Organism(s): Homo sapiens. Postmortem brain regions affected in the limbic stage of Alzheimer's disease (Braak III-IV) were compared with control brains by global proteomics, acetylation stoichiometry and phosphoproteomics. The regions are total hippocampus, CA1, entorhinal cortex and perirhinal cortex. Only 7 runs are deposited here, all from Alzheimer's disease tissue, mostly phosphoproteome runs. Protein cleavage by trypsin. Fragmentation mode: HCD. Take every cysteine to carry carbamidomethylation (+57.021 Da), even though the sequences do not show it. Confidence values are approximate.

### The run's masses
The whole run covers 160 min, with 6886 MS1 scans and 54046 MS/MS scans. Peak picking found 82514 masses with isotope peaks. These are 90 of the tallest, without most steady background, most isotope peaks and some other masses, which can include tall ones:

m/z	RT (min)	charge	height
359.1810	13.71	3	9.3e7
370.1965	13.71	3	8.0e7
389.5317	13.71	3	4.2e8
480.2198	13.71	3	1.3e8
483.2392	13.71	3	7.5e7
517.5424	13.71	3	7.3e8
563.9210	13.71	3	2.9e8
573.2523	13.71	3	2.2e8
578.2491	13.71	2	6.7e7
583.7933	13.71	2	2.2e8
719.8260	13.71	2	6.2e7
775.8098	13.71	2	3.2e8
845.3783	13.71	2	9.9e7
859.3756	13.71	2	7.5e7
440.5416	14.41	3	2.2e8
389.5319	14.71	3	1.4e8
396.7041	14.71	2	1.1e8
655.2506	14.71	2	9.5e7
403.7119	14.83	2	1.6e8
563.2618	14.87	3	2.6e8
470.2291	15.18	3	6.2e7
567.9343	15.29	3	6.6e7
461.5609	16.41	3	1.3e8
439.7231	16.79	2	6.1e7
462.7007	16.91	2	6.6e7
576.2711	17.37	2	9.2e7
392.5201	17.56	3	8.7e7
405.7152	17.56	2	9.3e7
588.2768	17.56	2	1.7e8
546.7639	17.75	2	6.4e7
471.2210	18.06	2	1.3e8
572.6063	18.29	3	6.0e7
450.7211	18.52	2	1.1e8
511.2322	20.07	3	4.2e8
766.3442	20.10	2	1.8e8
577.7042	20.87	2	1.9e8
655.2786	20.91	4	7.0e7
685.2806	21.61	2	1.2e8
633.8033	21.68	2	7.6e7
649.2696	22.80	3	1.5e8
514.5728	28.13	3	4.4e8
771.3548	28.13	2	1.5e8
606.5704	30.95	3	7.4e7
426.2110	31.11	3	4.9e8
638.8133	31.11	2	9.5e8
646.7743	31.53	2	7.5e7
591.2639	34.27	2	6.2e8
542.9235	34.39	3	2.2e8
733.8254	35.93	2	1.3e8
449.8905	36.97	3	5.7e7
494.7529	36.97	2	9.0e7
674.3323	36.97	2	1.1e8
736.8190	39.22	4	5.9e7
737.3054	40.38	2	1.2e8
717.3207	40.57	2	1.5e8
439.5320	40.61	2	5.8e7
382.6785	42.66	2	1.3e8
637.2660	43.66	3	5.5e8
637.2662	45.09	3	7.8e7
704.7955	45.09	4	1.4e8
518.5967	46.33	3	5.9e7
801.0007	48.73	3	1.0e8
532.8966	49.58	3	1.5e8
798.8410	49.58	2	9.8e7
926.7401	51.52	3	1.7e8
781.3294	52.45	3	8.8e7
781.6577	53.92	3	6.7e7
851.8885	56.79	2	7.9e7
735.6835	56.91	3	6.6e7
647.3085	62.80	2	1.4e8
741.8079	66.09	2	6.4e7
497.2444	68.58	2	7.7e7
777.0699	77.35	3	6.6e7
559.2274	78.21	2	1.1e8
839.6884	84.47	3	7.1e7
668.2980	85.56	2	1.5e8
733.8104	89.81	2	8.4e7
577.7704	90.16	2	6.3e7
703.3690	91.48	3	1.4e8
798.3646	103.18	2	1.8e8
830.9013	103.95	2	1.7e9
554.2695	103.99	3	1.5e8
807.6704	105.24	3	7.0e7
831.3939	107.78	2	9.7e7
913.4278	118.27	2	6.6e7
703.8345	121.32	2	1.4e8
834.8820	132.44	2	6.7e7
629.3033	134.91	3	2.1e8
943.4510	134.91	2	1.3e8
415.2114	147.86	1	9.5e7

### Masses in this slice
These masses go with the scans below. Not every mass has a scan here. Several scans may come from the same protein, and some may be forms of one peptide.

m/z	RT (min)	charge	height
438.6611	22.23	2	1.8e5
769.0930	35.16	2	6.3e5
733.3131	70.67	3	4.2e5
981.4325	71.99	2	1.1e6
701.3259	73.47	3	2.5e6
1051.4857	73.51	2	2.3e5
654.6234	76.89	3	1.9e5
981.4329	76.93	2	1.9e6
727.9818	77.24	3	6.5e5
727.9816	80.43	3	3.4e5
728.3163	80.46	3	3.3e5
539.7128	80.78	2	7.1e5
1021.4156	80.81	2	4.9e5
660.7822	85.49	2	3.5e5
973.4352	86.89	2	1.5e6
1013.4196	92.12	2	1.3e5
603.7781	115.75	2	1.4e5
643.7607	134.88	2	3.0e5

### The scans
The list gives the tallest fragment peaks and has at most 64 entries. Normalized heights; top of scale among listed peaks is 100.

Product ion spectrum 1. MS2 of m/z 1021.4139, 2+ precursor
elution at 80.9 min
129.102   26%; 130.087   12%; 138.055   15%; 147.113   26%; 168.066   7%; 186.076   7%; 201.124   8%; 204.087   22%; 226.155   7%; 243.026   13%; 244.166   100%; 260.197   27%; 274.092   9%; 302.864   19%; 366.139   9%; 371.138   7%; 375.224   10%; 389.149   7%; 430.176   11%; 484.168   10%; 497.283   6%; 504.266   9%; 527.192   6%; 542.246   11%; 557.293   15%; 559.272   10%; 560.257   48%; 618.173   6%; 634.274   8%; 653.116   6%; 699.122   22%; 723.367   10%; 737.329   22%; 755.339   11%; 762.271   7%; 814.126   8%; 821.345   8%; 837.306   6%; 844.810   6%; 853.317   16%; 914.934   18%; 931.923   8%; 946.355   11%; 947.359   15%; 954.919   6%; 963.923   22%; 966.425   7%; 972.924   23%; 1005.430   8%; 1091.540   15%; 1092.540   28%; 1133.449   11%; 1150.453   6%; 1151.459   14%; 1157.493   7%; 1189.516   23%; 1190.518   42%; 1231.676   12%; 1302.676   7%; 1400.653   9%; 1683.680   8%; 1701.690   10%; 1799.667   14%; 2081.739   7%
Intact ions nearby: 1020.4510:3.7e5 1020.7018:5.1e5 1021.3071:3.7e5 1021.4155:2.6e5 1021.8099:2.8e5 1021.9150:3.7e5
Fragment ions: 147.11 -> y1 +K | 244.17 -> y2 +P | 557.29 -> y5 +PTD | 821.35 -> y7 +PS(ph) | 1005.43 -> y9 +PS | 1189.52 -> y11 +PS | 389.15 -> b4 | 853.32 -> b8 | 129.10 -> y1-H2O | 130.09 -> y1-NH3 | 226.16 -> y2-H2O | 723.37 -> y7-H3PO4 | 1091.54 -> y11-H3PO4 | 371.14 -> b4-H2O | 755.34 -> b8-H3PO4 | 1157.49 -> b12-CH4SO
First choice: M(ox)GPSSS(ph)PIPSPSPS(ph)PTDPK
Reliability: 0.70
Close rivals: M(ox)GPSS(ph)SPIPSPSPS(ph)PTDPK 0.15
Source protein: Protein kinase C gamma type (PRKCG, P05129)

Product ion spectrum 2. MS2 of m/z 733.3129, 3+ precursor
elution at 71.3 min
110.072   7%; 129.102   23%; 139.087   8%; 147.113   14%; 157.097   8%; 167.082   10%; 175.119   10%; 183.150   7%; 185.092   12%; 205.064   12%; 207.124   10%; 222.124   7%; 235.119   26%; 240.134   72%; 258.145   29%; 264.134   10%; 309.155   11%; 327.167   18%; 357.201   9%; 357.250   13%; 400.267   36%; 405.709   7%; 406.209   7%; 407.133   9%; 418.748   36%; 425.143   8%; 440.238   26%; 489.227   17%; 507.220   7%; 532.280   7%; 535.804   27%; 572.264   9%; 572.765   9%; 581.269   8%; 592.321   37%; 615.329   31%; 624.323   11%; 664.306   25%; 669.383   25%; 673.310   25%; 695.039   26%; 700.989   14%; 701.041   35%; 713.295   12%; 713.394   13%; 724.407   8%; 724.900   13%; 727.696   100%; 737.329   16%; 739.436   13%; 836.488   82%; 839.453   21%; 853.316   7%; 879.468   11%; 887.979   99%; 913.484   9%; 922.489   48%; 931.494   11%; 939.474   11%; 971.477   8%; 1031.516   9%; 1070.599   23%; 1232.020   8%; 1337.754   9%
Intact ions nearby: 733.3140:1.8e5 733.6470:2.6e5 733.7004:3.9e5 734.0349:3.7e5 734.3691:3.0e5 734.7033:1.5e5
Fragment ions: 175.12 -> y1 +R | 400.27 -> y3 +PK | 713.39 -> y6 +PTD | 357.20 -> y6++ | 489.23 -> y8++ +PS(ph) | 581.27 -> y10++ +PS | 713.30 -> y12++ +PS(ph) | 205.06 -> b2 +M(ox)G | 879.47 -> y8-H3PO4 | 440.24 -> y8-H3PO4++ | 532.28 -> y10-H3PO4++ | 572.26 -> y10-H2O++ | 664.31 -> y12-H3PO4++ | 572.77 -> y10-H2O++ isotope
First choice: M(ox)GPSSSPIPS(ph)PSPS(ph)PTDPKR
Reliability: 0.55
Close rivals: M(ox)GPSSS(ph)PIPSPSPS(ph)PTDPKR 0.20; M(ox)GPS(ph)SSPIPSPSPS(ph)PTDPKR 0.05; M(ox)GPSS(ph)SPIPSPSPS(ph)PTDPKR 0.05
Source protein: Protein kinase C gamma type (PRKCG, P05129)

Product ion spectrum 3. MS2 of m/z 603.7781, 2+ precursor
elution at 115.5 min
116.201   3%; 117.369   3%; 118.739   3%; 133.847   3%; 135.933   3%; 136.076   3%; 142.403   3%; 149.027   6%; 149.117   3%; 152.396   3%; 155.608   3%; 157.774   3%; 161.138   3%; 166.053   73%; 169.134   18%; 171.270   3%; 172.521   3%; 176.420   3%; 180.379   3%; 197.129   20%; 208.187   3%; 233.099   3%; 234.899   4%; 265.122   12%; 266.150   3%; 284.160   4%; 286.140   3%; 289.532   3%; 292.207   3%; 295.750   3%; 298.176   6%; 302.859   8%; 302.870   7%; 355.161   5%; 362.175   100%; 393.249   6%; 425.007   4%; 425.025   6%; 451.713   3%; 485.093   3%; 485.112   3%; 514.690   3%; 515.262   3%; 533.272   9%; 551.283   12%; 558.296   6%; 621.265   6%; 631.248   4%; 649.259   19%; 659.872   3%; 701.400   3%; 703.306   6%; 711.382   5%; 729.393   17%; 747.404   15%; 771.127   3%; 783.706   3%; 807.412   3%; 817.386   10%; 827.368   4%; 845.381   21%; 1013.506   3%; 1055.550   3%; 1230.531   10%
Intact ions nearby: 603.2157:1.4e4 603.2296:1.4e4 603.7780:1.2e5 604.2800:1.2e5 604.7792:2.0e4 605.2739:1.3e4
Fragment ions: 166.05 -> y1 +M(ox) | 265.12 -> y2 +V | 362.18 -> y3 +P | 558.30 -> y5 +PV | 286.14 -> b3 +SPT | 649.26 -> b6 +S(ph)PV | 845.38 -> b8 +PV | 298.18 -> y3-CH4SO | 355.16 -> b4-H3PO4 | 551.28 -> b6-H3PO4 | 631.25 -> b6-H2O | 747.40 -> b8-H3PO4 | 827.37 -> b8-H2O | 621.27 -> a6 | 817.39 -> a8 | 169.13 -> internal-PV-CO | 197.13 -> internal-PV | 393.25 -> internal-PVPV
First choice: SPTS(ph)PVPVPVM(ox)
Reliability: 0.98
Source protein: Protein kinase C gamma type (PRKCG, P05129)

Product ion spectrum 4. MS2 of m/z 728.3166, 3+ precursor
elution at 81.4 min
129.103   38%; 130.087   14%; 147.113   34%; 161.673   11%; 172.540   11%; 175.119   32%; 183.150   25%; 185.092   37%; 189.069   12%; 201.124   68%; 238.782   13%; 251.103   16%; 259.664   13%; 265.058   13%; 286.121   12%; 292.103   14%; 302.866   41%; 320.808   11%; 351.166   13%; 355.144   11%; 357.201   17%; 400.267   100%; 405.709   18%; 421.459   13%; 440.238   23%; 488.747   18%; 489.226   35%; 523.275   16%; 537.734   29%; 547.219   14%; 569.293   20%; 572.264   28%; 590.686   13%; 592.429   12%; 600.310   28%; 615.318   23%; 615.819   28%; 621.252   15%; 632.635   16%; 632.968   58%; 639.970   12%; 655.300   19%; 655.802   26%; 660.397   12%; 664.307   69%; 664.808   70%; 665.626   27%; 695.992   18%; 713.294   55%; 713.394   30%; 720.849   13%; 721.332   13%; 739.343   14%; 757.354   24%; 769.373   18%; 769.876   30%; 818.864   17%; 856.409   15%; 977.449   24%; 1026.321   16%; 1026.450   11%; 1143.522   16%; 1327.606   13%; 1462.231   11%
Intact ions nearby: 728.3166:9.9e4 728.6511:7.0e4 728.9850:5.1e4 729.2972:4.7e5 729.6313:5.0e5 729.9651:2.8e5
Fragment ions: 175.12 -> y1 +R | 400.27 -> y3 +PK | 713.39 -> y6 +PTD | 357.20 -> y6++ | 977.45 -> y8 +PS(ph) | 489.23 -> y8++ | 621.25 -> y10++ +PS(ph) | 713.29 -> y12++ +PS | 189.07 -> b2 +MG | 286.12 -> b3 +P | 547.22 -> b6 +SSS | 757.35 -> b8 +PI | 440.24 -> y8-H3PO4++ | 1143.52 -> y10-H3PO4 | 572.26 -> y10-H3PO4++ | 1327.61 -> y12-H3PO4 | 664.31 -> y12-H3PO4++ | 720.85 -> y13-H3PO4++ | 769.37 -> y14-H3PO4++ | 856.41 -> y16-H3PO4++ | 355.14 -> b4-H2O | 739.34 -> b8-H2O | 569.29 -> internal-PSSSPI | 664.81 -> y12-H3PO4++ isotope | 769.88 -> y14-H3PO4++ isotope
First choice: MGPSSSPIPSPS(ph)PS(ph)PTDPKR selected as M+1
Reliability: 0.99
Source protein: Protein kinase C gamma type (PRKCG, P05129)

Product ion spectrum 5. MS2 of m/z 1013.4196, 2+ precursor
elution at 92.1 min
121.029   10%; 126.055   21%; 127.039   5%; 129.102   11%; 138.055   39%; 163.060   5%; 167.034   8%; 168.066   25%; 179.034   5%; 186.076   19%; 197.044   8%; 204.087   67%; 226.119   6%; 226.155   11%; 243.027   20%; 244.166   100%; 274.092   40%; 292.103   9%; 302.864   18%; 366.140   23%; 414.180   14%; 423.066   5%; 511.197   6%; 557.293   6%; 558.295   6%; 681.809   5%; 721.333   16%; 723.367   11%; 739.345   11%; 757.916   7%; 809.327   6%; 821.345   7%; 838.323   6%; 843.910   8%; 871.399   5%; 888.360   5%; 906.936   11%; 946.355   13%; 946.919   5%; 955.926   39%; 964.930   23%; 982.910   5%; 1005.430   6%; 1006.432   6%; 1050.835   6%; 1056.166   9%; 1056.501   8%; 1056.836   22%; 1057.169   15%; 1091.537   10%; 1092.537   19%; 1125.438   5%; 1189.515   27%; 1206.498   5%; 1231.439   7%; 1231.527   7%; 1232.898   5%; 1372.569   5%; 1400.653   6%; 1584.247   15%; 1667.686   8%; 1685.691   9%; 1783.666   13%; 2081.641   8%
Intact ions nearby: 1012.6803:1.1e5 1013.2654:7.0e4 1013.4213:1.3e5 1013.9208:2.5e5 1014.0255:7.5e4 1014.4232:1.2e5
Fragment ions: 244.17 -> y2 +PK | 557.29 -> y5 +PTD | 821.35 -> y7 +PS(ph) | 1005.43 -> y9 +PS | 1189.52 -> y11 +PS | 129.10 -> y1-H2O | 226.16 -> y2-H2O | 723.37 -> y7-H3PO4 | 1091.54 -> y11-H3PO4 | 739.35 -> b8-H3PO4 | 1006.43 -> y9 isotope
First choice: MGPSSS(ph)PIPSPSPS(ph)PTDPK
Reliability: 0.65
Close rivals: MGPSS(ph)SPIPSPSPS(ph)PTDPK 0.15; MGPS(ph)SSPIPSPSPS(ph)PTDPK 0.05
Source protein: Protein kinase C gamma type (PRKCG, P05129)

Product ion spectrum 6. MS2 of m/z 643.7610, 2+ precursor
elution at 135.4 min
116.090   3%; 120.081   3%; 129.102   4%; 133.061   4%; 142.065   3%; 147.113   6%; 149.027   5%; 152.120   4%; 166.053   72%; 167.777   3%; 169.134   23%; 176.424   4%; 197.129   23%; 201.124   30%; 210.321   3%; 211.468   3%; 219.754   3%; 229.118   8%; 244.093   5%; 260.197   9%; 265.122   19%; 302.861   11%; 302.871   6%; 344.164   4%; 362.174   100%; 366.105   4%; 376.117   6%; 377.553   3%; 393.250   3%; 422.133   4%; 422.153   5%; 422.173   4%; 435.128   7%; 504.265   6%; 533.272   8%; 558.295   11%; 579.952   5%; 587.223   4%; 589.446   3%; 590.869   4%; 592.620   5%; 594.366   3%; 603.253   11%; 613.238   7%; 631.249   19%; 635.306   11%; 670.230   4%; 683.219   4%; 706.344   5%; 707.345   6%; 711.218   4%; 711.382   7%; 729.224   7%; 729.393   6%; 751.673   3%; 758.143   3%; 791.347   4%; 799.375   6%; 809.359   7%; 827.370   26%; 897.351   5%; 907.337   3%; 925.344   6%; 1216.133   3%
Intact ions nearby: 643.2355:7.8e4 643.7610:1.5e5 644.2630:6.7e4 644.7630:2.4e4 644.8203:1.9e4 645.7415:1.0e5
Against scan 3, this peptide measures about 79.97 Da heavier. Shared peaks include that scan's y1, y2, y3 and y5. Shifted by that mass: that scan's b3 to 366.11, b6 to 729.22, b8 to 925.34.
Fragment ions: 166.05 -> y1 +M(ox) | 265.12 -> y2 +V | 362.17 -> y3 +P | 558.30 -> y5 +PV | 366.11 -> b3 +S(ph)PT | 729.22 -> b6 +S(ph)PV | 925.34 -> b8 +PV | 201.12 -> y2-CH4SO | 344.16 -> y3-H2O | 435.13 -> b4-H3PO4 | 631.25 -> b6-H3PO4 | 711.22 -> b6-H2O | 827.37 -> b8-H3PO4 | 907.34 -> b8-H2O | 897.35 -> a8 | 169.13 -> internal-PV-CO | 197.13 -> internal-PV | 393.25 -> internal-PVPV
First choice: S(ph)PTS(ph)PVPVPVM(ox)
Reliability: 0.85
Close rivals: SPT(ph)S(ph)PVPVPVM(ox) 0.15
Source protein: Protein kinase C gamma type (PRKCG, P05129)

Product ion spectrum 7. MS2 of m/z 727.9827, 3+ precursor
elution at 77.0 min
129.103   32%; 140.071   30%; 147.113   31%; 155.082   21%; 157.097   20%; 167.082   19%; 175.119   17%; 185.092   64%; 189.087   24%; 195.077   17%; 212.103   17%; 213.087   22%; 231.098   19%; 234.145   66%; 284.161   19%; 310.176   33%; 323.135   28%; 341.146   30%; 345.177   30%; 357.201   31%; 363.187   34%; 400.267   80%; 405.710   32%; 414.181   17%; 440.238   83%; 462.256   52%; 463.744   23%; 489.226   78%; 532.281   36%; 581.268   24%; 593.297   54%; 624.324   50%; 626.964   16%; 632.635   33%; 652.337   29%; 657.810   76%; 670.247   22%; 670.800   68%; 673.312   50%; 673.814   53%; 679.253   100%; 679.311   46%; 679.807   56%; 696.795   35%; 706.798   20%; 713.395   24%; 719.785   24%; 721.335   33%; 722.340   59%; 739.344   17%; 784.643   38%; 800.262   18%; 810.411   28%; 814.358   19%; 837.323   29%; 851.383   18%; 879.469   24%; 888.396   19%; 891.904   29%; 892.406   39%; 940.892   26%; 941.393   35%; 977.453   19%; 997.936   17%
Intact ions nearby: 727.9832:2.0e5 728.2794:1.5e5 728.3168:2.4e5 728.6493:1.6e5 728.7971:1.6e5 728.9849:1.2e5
Fragment ions: 175.12 -> y1 +R | 400.27 -> y3 +PK | 713.40 -> y6 +PTD | 357.20 -> y6++ | 977.45 -> y8 +PS(ph) | 489.23 -> y8++ | 581.27 -> y10++ +PS | 673.31 -> y12++ +PS | 837.32 -> b8 | 879.47 -> y8-H3PO4 | 440.24 -> y8-H3PO4++ | 532.28 -> y10-H3PO4++ | 624.32 -> y12-H3PO4++ | 721.34 -> y13-NH3++ | 739.34 -> b8-H3PO4 | 673.81 -> y12++ isotope
First choice: MGPSSS(ph)PIPSPSPS(ph)PTDPKR
Reliability: 0.45
Close rivals: MGPS(ph)SSPIPSPSPS(ph)PTDPKR 0.25; MGPSS(ph)SPIPSPSPS(ph)PTDPKR 0.20
Source protein: Protein kinase C gamma type (PRKCG, P05129)

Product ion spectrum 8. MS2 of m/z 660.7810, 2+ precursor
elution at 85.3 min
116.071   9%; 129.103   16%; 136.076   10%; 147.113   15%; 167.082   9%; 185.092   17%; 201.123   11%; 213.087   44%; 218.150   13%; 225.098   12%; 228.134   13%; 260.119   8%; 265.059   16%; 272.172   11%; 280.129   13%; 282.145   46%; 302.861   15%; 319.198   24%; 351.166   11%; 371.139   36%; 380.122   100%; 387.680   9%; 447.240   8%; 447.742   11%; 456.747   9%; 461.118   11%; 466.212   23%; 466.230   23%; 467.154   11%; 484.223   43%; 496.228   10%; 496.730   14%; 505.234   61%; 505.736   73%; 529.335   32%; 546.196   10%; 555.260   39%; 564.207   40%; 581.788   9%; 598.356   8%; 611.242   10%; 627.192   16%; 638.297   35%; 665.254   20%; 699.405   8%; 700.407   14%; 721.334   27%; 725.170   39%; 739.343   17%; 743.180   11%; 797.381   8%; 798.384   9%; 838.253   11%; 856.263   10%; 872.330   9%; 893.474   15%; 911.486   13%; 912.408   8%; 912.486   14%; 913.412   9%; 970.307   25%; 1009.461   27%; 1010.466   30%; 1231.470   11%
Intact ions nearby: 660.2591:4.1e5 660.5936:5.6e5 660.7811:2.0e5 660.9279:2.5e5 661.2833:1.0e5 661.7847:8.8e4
Fragment ions: 116.07 -> y1 +P | 380.12 -> y3 +PS(ph) | 467.15 -> y4 +S | 564.21 -> y5 +P | 185.09 -> y2-H3PO4 | 265.06 -> y2-H2O | 282.15 -> y3-H3PO4 | 466.23 -> y5-H3PO4 | 546.20 -> y5-H2O | 739.34 -> b8-H2O
First choice: MGPSSSPIPSPS(ph)P
Reliability: 0.90
Source protein: Protein kinase C gamma type (PRKCG, P05129)

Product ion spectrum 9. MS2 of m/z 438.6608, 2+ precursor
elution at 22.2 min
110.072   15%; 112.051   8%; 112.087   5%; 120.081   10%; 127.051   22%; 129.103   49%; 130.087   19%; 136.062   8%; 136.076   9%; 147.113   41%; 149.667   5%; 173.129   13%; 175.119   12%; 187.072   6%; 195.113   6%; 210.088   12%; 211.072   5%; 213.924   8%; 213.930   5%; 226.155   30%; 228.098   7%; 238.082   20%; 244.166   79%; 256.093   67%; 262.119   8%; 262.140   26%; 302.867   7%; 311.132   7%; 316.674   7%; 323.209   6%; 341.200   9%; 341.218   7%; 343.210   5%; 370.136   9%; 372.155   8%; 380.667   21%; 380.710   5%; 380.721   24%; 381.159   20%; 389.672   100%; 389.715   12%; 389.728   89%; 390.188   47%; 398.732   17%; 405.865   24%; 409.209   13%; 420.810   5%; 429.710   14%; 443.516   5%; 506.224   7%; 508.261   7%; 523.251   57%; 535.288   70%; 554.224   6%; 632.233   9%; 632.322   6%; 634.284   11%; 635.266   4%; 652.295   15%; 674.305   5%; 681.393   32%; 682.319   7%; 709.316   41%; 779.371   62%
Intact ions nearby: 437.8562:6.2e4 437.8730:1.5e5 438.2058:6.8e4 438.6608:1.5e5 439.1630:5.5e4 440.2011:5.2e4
Fragment ions: 147.11 -> y1 +K | 262.14 -> y2 +D | 409.21 -> y3 +F | 523.25 -> y4 +N | 652.30 -> y5 +E | 709.32 -> y6 +G | 129.10 -> y1-H2O | 130.09 -> y1-NH3 | 506.22 -> y4-NH3 | 634.28 -> y5-H2O | 635.27 -> y5-NH3 | 127.05 -> b2-H3PO4 | 256.09 -> b3-H3PO4 | 370.14 -> b4-H3PO4 | 632.23 -> b6-H3PO4 | 389.67 -> precursor-H3PO4++ | 120.08 -> F immonium
First choice: S(ph)GENFDK
Reliability: 0.99
Source protein: Protein kinase C gamma type (PRKCG, P05129)

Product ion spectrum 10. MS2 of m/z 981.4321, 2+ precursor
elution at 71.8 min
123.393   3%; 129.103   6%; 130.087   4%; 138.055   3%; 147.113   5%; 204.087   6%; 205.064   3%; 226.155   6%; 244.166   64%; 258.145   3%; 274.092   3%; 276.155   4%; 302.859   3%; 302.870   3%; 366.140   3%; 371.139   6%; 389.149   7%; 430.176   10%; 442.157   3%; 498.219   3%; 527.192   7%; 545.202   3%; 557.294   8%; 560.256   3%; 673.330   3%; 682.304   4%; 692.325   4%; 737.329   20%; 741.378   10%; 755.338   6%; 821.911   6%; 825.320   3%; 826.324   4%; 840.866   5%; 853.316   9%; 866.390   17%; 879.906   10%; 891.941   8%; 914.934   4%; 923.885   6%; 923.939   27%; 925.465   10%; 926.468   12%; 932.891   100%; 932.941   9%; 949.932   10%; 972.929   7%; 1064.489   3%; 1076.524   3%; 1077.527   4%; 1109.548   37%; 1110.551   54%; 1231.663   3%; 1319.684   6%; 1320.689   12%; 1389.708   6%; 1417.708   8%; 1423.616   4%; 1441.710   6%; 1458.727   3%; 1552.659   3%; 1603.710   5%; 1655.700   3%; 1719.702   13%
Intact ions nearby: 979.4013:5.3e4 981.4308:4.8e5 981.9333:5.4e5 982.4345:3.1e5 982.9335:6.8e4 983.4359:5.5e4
Fragment ions: 147.11 -> y1 +K | 244.17 -> y2 +P | 557.29 -> y5 +PTD | 741.38 -> y7 +PS | 925.47 -> y9 +PS | 1109.55 -> y11 +PS | 1319.68 -> y13 +PI | 205.06 -> b2 +M(ox)G | 389.15 -> b4 +PS | 853.32 -> b8 | 129.10 -> y1-H2O | 130.09 -> y1-NH3 | 226.16 -> y2-H2O | 371.14 -> b4-H2O | 545.20 -> b6-H3PO4 | 755.34 -> b8-H3PO4 | 825.32 -> a8 | 498.22 -> internal-PSPTD
First choice: M(ox)GPSSS(ph)PIPSPSPSPTDPK
Reliability: 0.85
Close rivals: M(ox)GPSS(ph)SPIPSPSPSPTDPK 0.10
Source protein: Protein kinase C gamma type (PRKCG, P05129)

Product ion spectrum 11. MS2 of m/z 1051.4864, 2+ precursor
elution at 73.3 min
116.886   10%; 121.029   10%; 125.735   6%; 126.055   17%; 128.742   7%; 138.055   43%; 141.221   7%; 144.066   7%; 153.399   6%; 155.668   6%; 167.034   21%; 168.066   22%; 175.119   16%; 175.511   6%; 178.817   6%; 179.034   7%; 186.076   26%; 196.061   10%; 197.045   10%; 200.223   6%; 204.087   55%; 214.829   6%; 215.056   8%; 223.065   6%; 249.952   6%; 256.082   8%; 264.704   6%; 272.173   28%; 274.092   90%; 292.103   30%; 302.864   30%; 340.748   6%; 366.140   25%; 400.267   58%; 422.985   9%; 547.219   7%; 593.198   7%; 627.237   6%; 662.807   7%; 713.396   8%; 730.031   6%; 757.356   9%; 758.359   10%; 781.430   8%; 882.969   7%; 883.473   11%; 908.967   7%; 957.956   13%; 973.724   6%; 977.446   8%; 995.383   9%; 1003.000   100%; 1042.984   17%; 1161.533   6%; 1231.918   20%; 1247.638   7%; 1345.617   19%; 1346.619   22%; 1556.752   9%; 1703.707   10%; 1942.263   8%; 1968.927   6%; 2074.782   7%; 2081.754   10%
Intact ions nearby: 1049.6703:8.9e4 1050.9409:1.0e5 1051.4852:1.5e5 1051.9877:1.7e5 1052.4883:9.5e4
Fragment ions: 175.12 -> y1 +R | 400.27 -> y3 +PK | 713.40 -> y6 +PTD | 977.45 -> y8 +PS(ph) | 1161.53 -> y10 +PS | 1345.62 -> y12 +PS | 547.22 -> b6 | 757.36 -> b8 +PI | 1247.64 -> y12-H3PO4 | 1346.62 -> y12 isotope
First choice: MGPSSSPIPSPSPS(ph)PTDPKR
Reliability: 0.85
Source protein: Protein kinase C gamma type (PRKCG, P05129)

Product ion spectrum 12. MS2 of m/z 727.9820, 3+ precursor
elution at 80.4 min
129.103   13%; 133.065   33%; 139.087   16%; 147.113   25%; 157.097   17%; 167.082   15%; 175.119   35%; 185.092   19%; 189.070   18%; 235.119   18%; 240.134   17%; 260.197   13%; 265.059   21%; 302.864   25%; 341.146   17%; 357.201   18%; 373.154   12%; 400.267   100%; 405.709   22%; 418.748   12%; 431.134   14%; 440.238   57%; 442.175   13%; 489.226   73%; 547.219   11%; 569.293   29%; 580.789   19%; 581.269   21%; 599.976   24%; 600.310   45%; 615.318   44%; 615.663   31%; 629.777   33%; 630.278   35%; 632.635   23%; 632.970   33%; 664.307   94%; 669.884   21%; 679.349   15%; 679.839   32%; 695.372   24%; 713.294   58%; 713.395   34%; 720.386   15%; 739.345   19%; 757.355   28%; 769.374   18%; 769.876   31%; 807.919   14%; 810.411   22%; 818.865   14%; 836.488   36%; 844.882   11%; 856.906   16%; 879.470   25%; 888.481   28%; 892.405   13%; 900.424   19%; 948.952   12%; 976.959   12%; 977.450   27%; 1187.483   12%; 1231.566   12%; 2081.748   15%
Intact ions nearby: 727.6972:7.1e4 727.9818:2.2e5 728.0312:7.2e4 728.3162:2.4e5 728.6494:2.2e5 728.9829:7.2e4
Relative to scan 11, this peptide measures about 79.97 Da heavier. The peaks in common include that scan's b6, b8, y1, y3, y6 and y8.
Fragment ions: 175.12 -> y1 +R | 400.27 -> y3 +PK | 713.40 -> y6 +PTD | 357.20 -> y6++ | 977.45 -> y8 +PS(ph) | 489.23 -> y8++ | 581.27 -> y10++ +PS | 713.29 -> y12++ +PS(ph) | 189.07 -> b2 +MG | 373.15 -> b4 +PS | 547.22 -> b6 +SS | 757.36 -> b8 +PI | 879.47 -> y8-H3PO4 | 440.24 -> y8-H3PO4++ | 664.31 -> y12-H3PO4++ | 769.37 -> y14-H3PO4++ | 976.96 -> y19-H3PO4++ | 442.18 -> b5-H2O | 739.35 -> b8-H2O | 1187.48 -> b12-H2O | 157.10 -> internal-PS-CO | 167.08 -> internal-PS-H2O | 185.09 -> internal-PS | 265.06 -> internal-PS(ph) | 569.29 -> internal-PSSSPI | 769.88 -> y14-H3PO4++ isotope
First choice: MGPSSSPIPS(ph)PSPS(ph)PTDPKR
Reliability: 0.95
Source protein: Protein kinase C gamma type (PRKCG, P05129)

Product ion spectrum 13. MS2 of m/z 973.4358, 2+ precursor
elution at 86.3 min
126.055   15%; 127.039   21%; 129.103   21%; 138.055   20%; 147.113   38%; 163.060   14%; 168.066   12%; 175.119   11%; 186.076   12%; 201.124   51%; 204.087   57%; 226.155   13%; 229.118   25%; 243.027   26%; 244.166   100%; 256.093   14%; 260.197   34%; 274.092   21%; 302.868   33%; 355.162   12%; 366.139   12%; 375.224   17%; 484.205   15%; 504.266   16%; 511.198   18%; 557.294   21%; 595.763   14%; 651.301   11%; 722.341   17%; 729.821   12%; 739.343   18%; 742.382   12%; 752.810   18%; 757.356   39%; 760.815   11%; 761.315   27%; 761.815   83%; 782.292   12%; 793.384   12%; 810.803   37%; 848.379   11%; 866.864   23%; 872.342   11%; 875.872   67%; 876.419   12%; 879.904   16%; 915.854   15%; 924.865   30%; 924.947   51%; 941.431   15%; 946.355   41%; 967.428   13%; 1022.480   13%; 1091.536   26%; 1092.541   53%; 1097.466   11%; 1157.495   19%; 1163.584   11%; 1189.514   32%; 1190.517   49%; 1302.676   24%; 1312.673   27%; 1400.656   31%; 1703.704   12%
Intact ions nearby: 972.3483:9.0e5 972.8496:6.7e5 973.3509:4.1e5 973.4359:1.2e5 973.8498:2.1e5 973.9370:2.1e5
Compared with scan 10, this peptide measures about 15.99 Da lighter. Shared peaks include scan 10's y1, y2 and y5.
Fragment ions: 147.11 -> y1 +K | 244.17 -> y2 +P | 557.29 -> y5 +PTD | 1189.51 -> y11 | 757.36 -> b8 | 129.10 -> y1-H2O | 226.16 -> y2-H2O | 1091.54 -> y11-H3PO4 | 739.34 -> b8-H2O
First choice: MGPSSSPIPSPSPS(ph)PTDPK
Reliability: 0.50
Close rivals: MGPSSSPIPSPS(ph)PSPTDPK 0.30; MGPSSSPIPS(ph)PSPSPTDPK 0.10
Source protein: Protein kinase C gamma type (PRKCG, P05129)

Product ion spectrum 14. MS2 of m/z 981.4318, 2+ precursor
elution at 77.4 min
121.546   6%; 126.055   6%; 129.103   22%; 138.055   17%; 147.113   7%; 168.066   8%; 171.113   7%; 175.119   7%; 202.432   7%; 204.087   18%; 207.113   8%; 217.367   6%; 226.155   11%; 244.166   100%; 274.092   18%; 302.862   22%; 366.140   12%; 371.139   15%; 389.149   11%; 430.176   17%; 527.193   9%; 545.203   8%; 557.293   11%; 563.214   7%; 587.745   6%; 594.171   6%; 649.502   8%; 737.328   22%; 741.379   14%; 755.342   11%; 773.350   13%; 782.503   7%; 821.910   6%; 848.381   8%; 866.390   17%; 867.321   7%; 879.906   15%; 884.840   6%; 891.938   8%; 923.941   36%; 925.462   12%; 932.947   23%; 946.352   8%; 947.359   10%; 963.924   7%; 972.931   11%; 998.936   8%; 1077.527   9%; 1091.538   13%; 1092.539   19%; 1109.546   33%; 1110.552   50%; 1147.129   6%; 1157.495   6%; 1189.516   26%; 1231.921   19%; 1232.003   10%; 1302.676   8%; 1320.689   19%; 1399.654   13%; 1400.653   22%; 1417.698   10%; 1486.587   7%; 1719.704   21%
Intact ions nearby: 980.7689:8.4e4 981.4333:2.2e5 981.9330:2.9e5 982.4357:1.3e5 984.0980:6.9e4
Same precursor as scan 10, but 6 min later. A modification may sit on another residue here, which would move the fragments between the two sites. The peaks in common include that scan's b4, y1, y2, y5, y7 and y9.
Fragment ions: 147.11 -> y1 +K | 244.17 -> y2 +P | 557.29 -> y5 +PTD | 741.38 -> y7 +PS | 925.46 -> y9 +PS | 1189.52 -> y11 +PS(ph) | 1399.65 -> y13 +PI | 389.15 -> b4 | 563.21 -> b6 +SS | 773.35 -> b8 +PI | 129.10 -> y1-H2O | 226.16 -> y2-H2O | 1091.54 -> y11-H3PO4 | 371.14 -> b4-H2O | 545.20 -> b6-H2O | 755.34 -> b8-H2O | 1157.50 -> b12-CH4SO
First choice: M(ox)GPSSSPIPS(ph)PSPSPTDPK
Reliability: 0.85
Source protein: Protein kinase C gamma type (PRKCG, P05129)

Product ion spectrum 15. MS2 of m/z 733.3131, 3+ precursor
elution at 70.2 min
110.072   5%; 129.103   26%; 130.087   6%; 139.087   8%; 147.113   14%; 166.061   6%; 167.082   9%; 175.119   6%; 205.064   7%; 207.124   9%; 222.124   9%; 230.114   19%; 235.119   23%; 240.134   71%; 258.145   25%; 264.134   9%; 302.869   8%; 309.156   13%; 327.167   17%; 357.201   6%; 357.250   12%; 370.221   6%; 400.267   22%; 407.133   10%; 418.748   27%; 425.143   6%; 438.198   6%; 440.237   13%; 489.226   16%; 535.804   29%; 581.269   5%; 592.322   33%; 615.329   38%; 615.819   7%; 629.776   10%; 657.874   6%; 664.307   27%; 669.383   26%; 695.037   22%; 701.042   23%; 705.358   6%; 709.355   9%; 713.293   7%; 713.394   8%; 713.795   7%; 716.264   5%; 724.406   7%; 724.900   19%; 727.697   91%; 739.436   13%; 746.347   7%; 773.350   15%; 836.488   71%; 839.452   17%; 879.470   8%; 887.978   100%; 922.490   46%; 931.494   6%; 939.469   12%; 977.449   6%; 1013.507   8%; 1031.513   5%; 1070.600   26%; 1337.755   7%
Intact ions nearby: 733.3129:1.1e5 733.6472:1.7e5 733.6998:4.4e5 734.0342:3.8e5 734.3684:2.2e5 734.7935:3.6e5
Compared with scan 12, the neutral mass is about 15.99 Da heavier. Shared peaks include that scan's y1, y3, y6, y6++, y8, y8++, y10++ and y12++. Shifted by that mass: scan 12's b2 to 205.06, b8 to 773.35.
Fragment ions: 175.12 -> y1 +R | 400.27 -> y3 +PK | 713.39 -> y6 +PTD | 357.20 -> y6++ | 977.45 -> y8 +PS(ph) | 489.23 -> y8++ | 581.27 -> y10++ +PS | 713.29 -> y12++ +PS(ph) | 205.06 -> b2 +M(ox)G | 773.35 -> b8 | 879.47 -> y8-H3PO4 | 440.24 -> y8-H3PO4++ | 664.31 -> y12-H3PO4++ | 709.36 -> b8-CH4SO | 713.80 -> y12++ isotope
First choice: M(ox)GPSSSPIPS(ph)PSPS(ph)PTDPKR
Reliability: 0.85
Close rivals: M(ox)GPSSSPIPSPS(ph)PS(ph)PTDPKR 0.05
Source protein: Protein kinase C gamma type (PRKCG, P05129)

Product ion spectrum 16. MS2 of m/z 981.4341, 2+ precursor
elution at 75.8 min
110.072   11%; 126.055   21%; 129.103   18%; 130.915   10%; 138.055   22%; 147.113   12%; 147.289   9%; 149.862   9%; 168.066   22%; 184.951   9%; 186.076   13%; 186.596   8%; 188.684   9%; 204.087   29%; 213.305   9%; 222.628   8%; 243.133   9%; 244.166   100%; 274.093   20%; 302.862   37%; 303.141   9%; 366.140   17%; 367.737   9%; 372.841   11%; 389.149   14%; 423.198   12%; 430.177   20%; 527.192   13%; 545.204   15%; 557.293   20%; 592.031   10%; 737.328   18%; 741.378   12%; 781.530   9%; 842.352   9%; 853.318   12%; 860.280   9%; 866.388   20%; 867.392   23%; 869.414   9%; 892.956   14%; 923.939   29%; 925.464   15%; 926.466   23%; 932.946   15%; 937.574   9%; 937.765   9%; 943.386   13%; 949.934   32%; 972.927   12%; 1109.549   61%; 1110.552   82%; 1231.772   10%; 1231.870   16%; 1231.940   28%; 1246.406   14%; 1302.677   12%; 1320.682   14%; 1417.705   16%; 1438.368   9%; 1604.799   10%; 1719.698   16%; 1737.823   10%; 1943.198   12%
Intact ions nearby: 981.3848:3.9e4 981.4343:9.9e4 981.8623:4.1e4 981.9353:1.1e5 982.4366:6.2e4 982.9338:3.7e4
The same precursor as scan 10, but 4 min later. Shared peaks include that scan's b4, b8, y1, y2, y5, y7, y9 and y11.
Fragment ions: 147.11 -> y1 +K | 244.17 -> y2 +P | 557.29 -> y5 +PTD | 741.38 -> y7 +PS | 925.46 -> y9 +PS | 1109.55 -> y11 +PS | 389.15 -> b4 | 853.32 -> b8 | 129.10 -> y1-H2O | 545.20 -> b6-H3PO4 | 972.93 -> precursor-NH3++ | 1110.55 -> y11 isotope
First choice: M(ox)GPSSS(ph)PIPSPSPSPTDPK
Reliability: 0.75
Close rivals: M(ox)GPSS(ph)SPIPSPSPSPTDPK 0.15
Source protein: Protein kinase C gamma type (PRKCG, P05129)

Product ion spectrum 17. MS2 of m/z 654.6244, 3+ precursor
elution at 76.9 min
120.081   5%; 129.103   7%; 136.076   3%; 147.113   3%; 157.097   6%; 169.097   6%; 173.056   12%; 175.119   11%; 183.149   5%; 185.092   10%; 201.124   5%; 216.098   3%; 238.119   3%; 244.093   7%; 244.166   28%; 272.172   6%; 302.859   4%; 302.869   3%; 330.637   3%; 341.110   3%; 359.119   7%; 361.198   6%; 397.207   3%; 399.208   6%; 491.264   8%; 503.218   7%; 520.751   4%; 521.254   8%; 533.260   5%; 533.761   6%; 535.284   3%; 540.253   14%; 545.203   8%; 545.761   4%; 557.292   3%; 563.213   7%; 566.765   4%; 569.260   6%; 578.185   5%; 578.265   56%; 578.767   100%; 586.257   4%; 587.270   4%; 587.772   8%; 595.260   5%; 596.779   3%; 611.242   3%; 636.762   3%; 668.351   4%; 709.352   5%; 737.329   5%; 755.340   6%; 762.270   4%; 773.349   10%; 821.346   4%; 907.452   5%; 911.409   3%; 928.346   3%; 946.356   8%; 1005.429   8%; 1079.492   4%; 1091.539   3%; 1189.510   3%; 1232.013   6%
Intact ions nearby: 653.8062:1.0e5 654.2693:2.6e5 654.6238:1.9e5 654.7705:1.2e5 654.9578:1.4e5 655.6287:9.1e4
The same neutral mass as scan 10, at another charge, but 5 min later. A modification may sit on another residue here, which would move the fragments between the two sites. Shared peaks include that scan's y1, y2 and y5.
Fragment ions: 147.11 -> y1 +K | 244.17 -> y2 +P | 557.29 -> y5 +PTD | 821.35 -> y7 +PS(ph) | 1005.43 -> y9 +PS | 503.22 -> y9++ | 1189.51 -> y11 +PS | 595.26 -> y11++ | 563.21 -> b6 | 773.35 -> b8 +PI | 129.10 -> y1-H2O | 907.45 -> y9-H3PO4 | 1091.54 -> y11-H3PO4 | 586.26 -> y11-H2O++ | 238.12 -> b3-CH4SO | 545.20 -> b6-H2O | 709.35 -> b8-CH4SO | 755.34 -> b8-H2O | 578.19 -> internal-PS(ph)PTD
First choice: M(ox)GPSSSPIPSPSPS(ph)PTDPK
Reliability: 0.85
Source protein: Protein kinase C gamma type (PRKCG, P05129)

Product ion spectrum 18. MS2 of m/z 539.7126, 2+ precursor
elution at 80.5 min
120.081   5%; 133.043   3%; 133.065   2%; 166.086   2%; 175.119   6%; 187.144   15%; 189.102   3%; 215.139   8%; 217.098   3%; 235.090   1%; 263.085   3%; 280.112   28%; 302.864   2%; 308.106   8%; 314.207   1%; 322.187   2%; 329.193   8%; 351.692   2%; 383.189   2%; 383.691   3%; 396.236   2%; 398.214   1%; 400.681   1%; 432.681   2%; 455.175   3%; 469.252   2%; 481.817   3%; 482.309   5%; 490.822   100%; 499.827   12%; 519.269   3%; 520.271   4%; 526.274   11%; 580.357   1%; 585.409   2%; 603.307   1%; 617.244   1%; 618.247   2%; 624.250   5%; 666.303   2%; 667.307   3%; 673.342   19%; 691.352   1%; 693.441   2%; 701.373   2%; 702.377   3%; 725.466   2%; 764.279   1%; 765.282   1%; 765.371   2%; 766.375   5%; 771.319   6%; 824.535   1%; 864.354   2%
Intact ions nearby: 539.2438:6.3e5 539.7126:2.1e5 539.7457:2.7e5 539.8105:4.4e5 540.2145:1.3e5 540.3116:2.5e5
Fragment ions: 175.12 -> y1 +R | 329.19 -> y3 +PG | 624.25 -> y6 +GAS(ph) | 771.32 -> y7 +F | 308.11 -> b2 +CF | 455.18 -> b3 +F | 398.21 -> y4-H3PO4 | 469.25 -> y5-H3PO4 | 526.27 -> y6-H3PO4 | 673.34 -> y7-H3PO4 | 133.04 -> a1 | 280.11 -> a2 | 120.08 -> F immonium
First choice: CFFGAS(ph)PGR
Reliability: 0.99
Source protein: Protein kinase C gamma type (PRKCG, P05129)

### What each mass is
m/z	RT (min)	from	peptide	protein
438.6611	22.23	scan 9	S(ph)GENFDK	PRKCG
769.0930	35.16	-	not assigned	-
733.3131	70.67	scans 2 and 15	M(ox)GPSSSPIPS(ph)PSPS(ph)PTDPKR (site uncertain)	PRKCG
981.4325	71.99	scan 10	M(ox)GPSSS(ph)PIPSPSPSPTDPK (site uncertain)	PRKCG
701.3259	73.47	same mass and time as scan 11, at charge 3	MGPSSSPIPSPSPS(ph)PTDPKR	PRKCG
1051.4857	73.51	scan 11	MGPSSSPIPSPSPS(ph)PTDPKR	PRKCG
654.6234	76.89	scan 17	M(ox)GPSSSPIPSPSPS(ph)PTDPK	PRKCG
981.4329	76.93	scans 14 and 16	M(ox)GPSSSPIPS(ph)PSPSPTDPK	PRKCG
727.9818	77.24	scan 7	MGPSSS(ph)PIPSPSPS(ph)PTDPKR (site uncertain)	PRKCG
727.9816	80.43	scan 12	MGPSSSPIPS(ph)PSPS(ph)PTDPKR	PRKCG
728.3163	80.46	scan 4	MGPSSSPIPSPS(ph)PS(ph)PTDPKR selected as M+1	PRKCG
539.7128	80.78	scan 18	CFFGAS(ph)PGR	PRKCG
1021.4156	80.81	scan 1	M(ox)GPSSS(ph)PIPSPSPS(ph)PTDPK (site uncertain)	PRKCG
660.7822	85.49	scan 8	MGPSSSPIPSPS(ph)P	PRKCG
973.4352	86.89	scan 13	MGPSSSPIPSPSPS(ph)PTDPK (site uncertain)	PRKCG
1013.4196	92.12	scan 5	MGPSSS(ph)PIPSPSPS(ph)PTDPK (site uncertain)	PRKCG
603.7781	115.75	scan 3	SPTS(ph)PVPVPVM(ox)	PRKCG
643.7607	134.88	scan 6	S(ph)PTS(ph)PVPVPVM(ox) (site uncertain)	PRKCG

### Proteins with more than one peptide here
- Scans 1, 2, 3, 4, 5, 6, 7, 8, 9, 10, 11, 12, 13, 14, 15, 16, 17 and 18: 6 peptides of Protein kinase C gamma type (PRKCG, P05129). These scans cover residues 317-345, 639-645 and 687-697 of its 697 residues.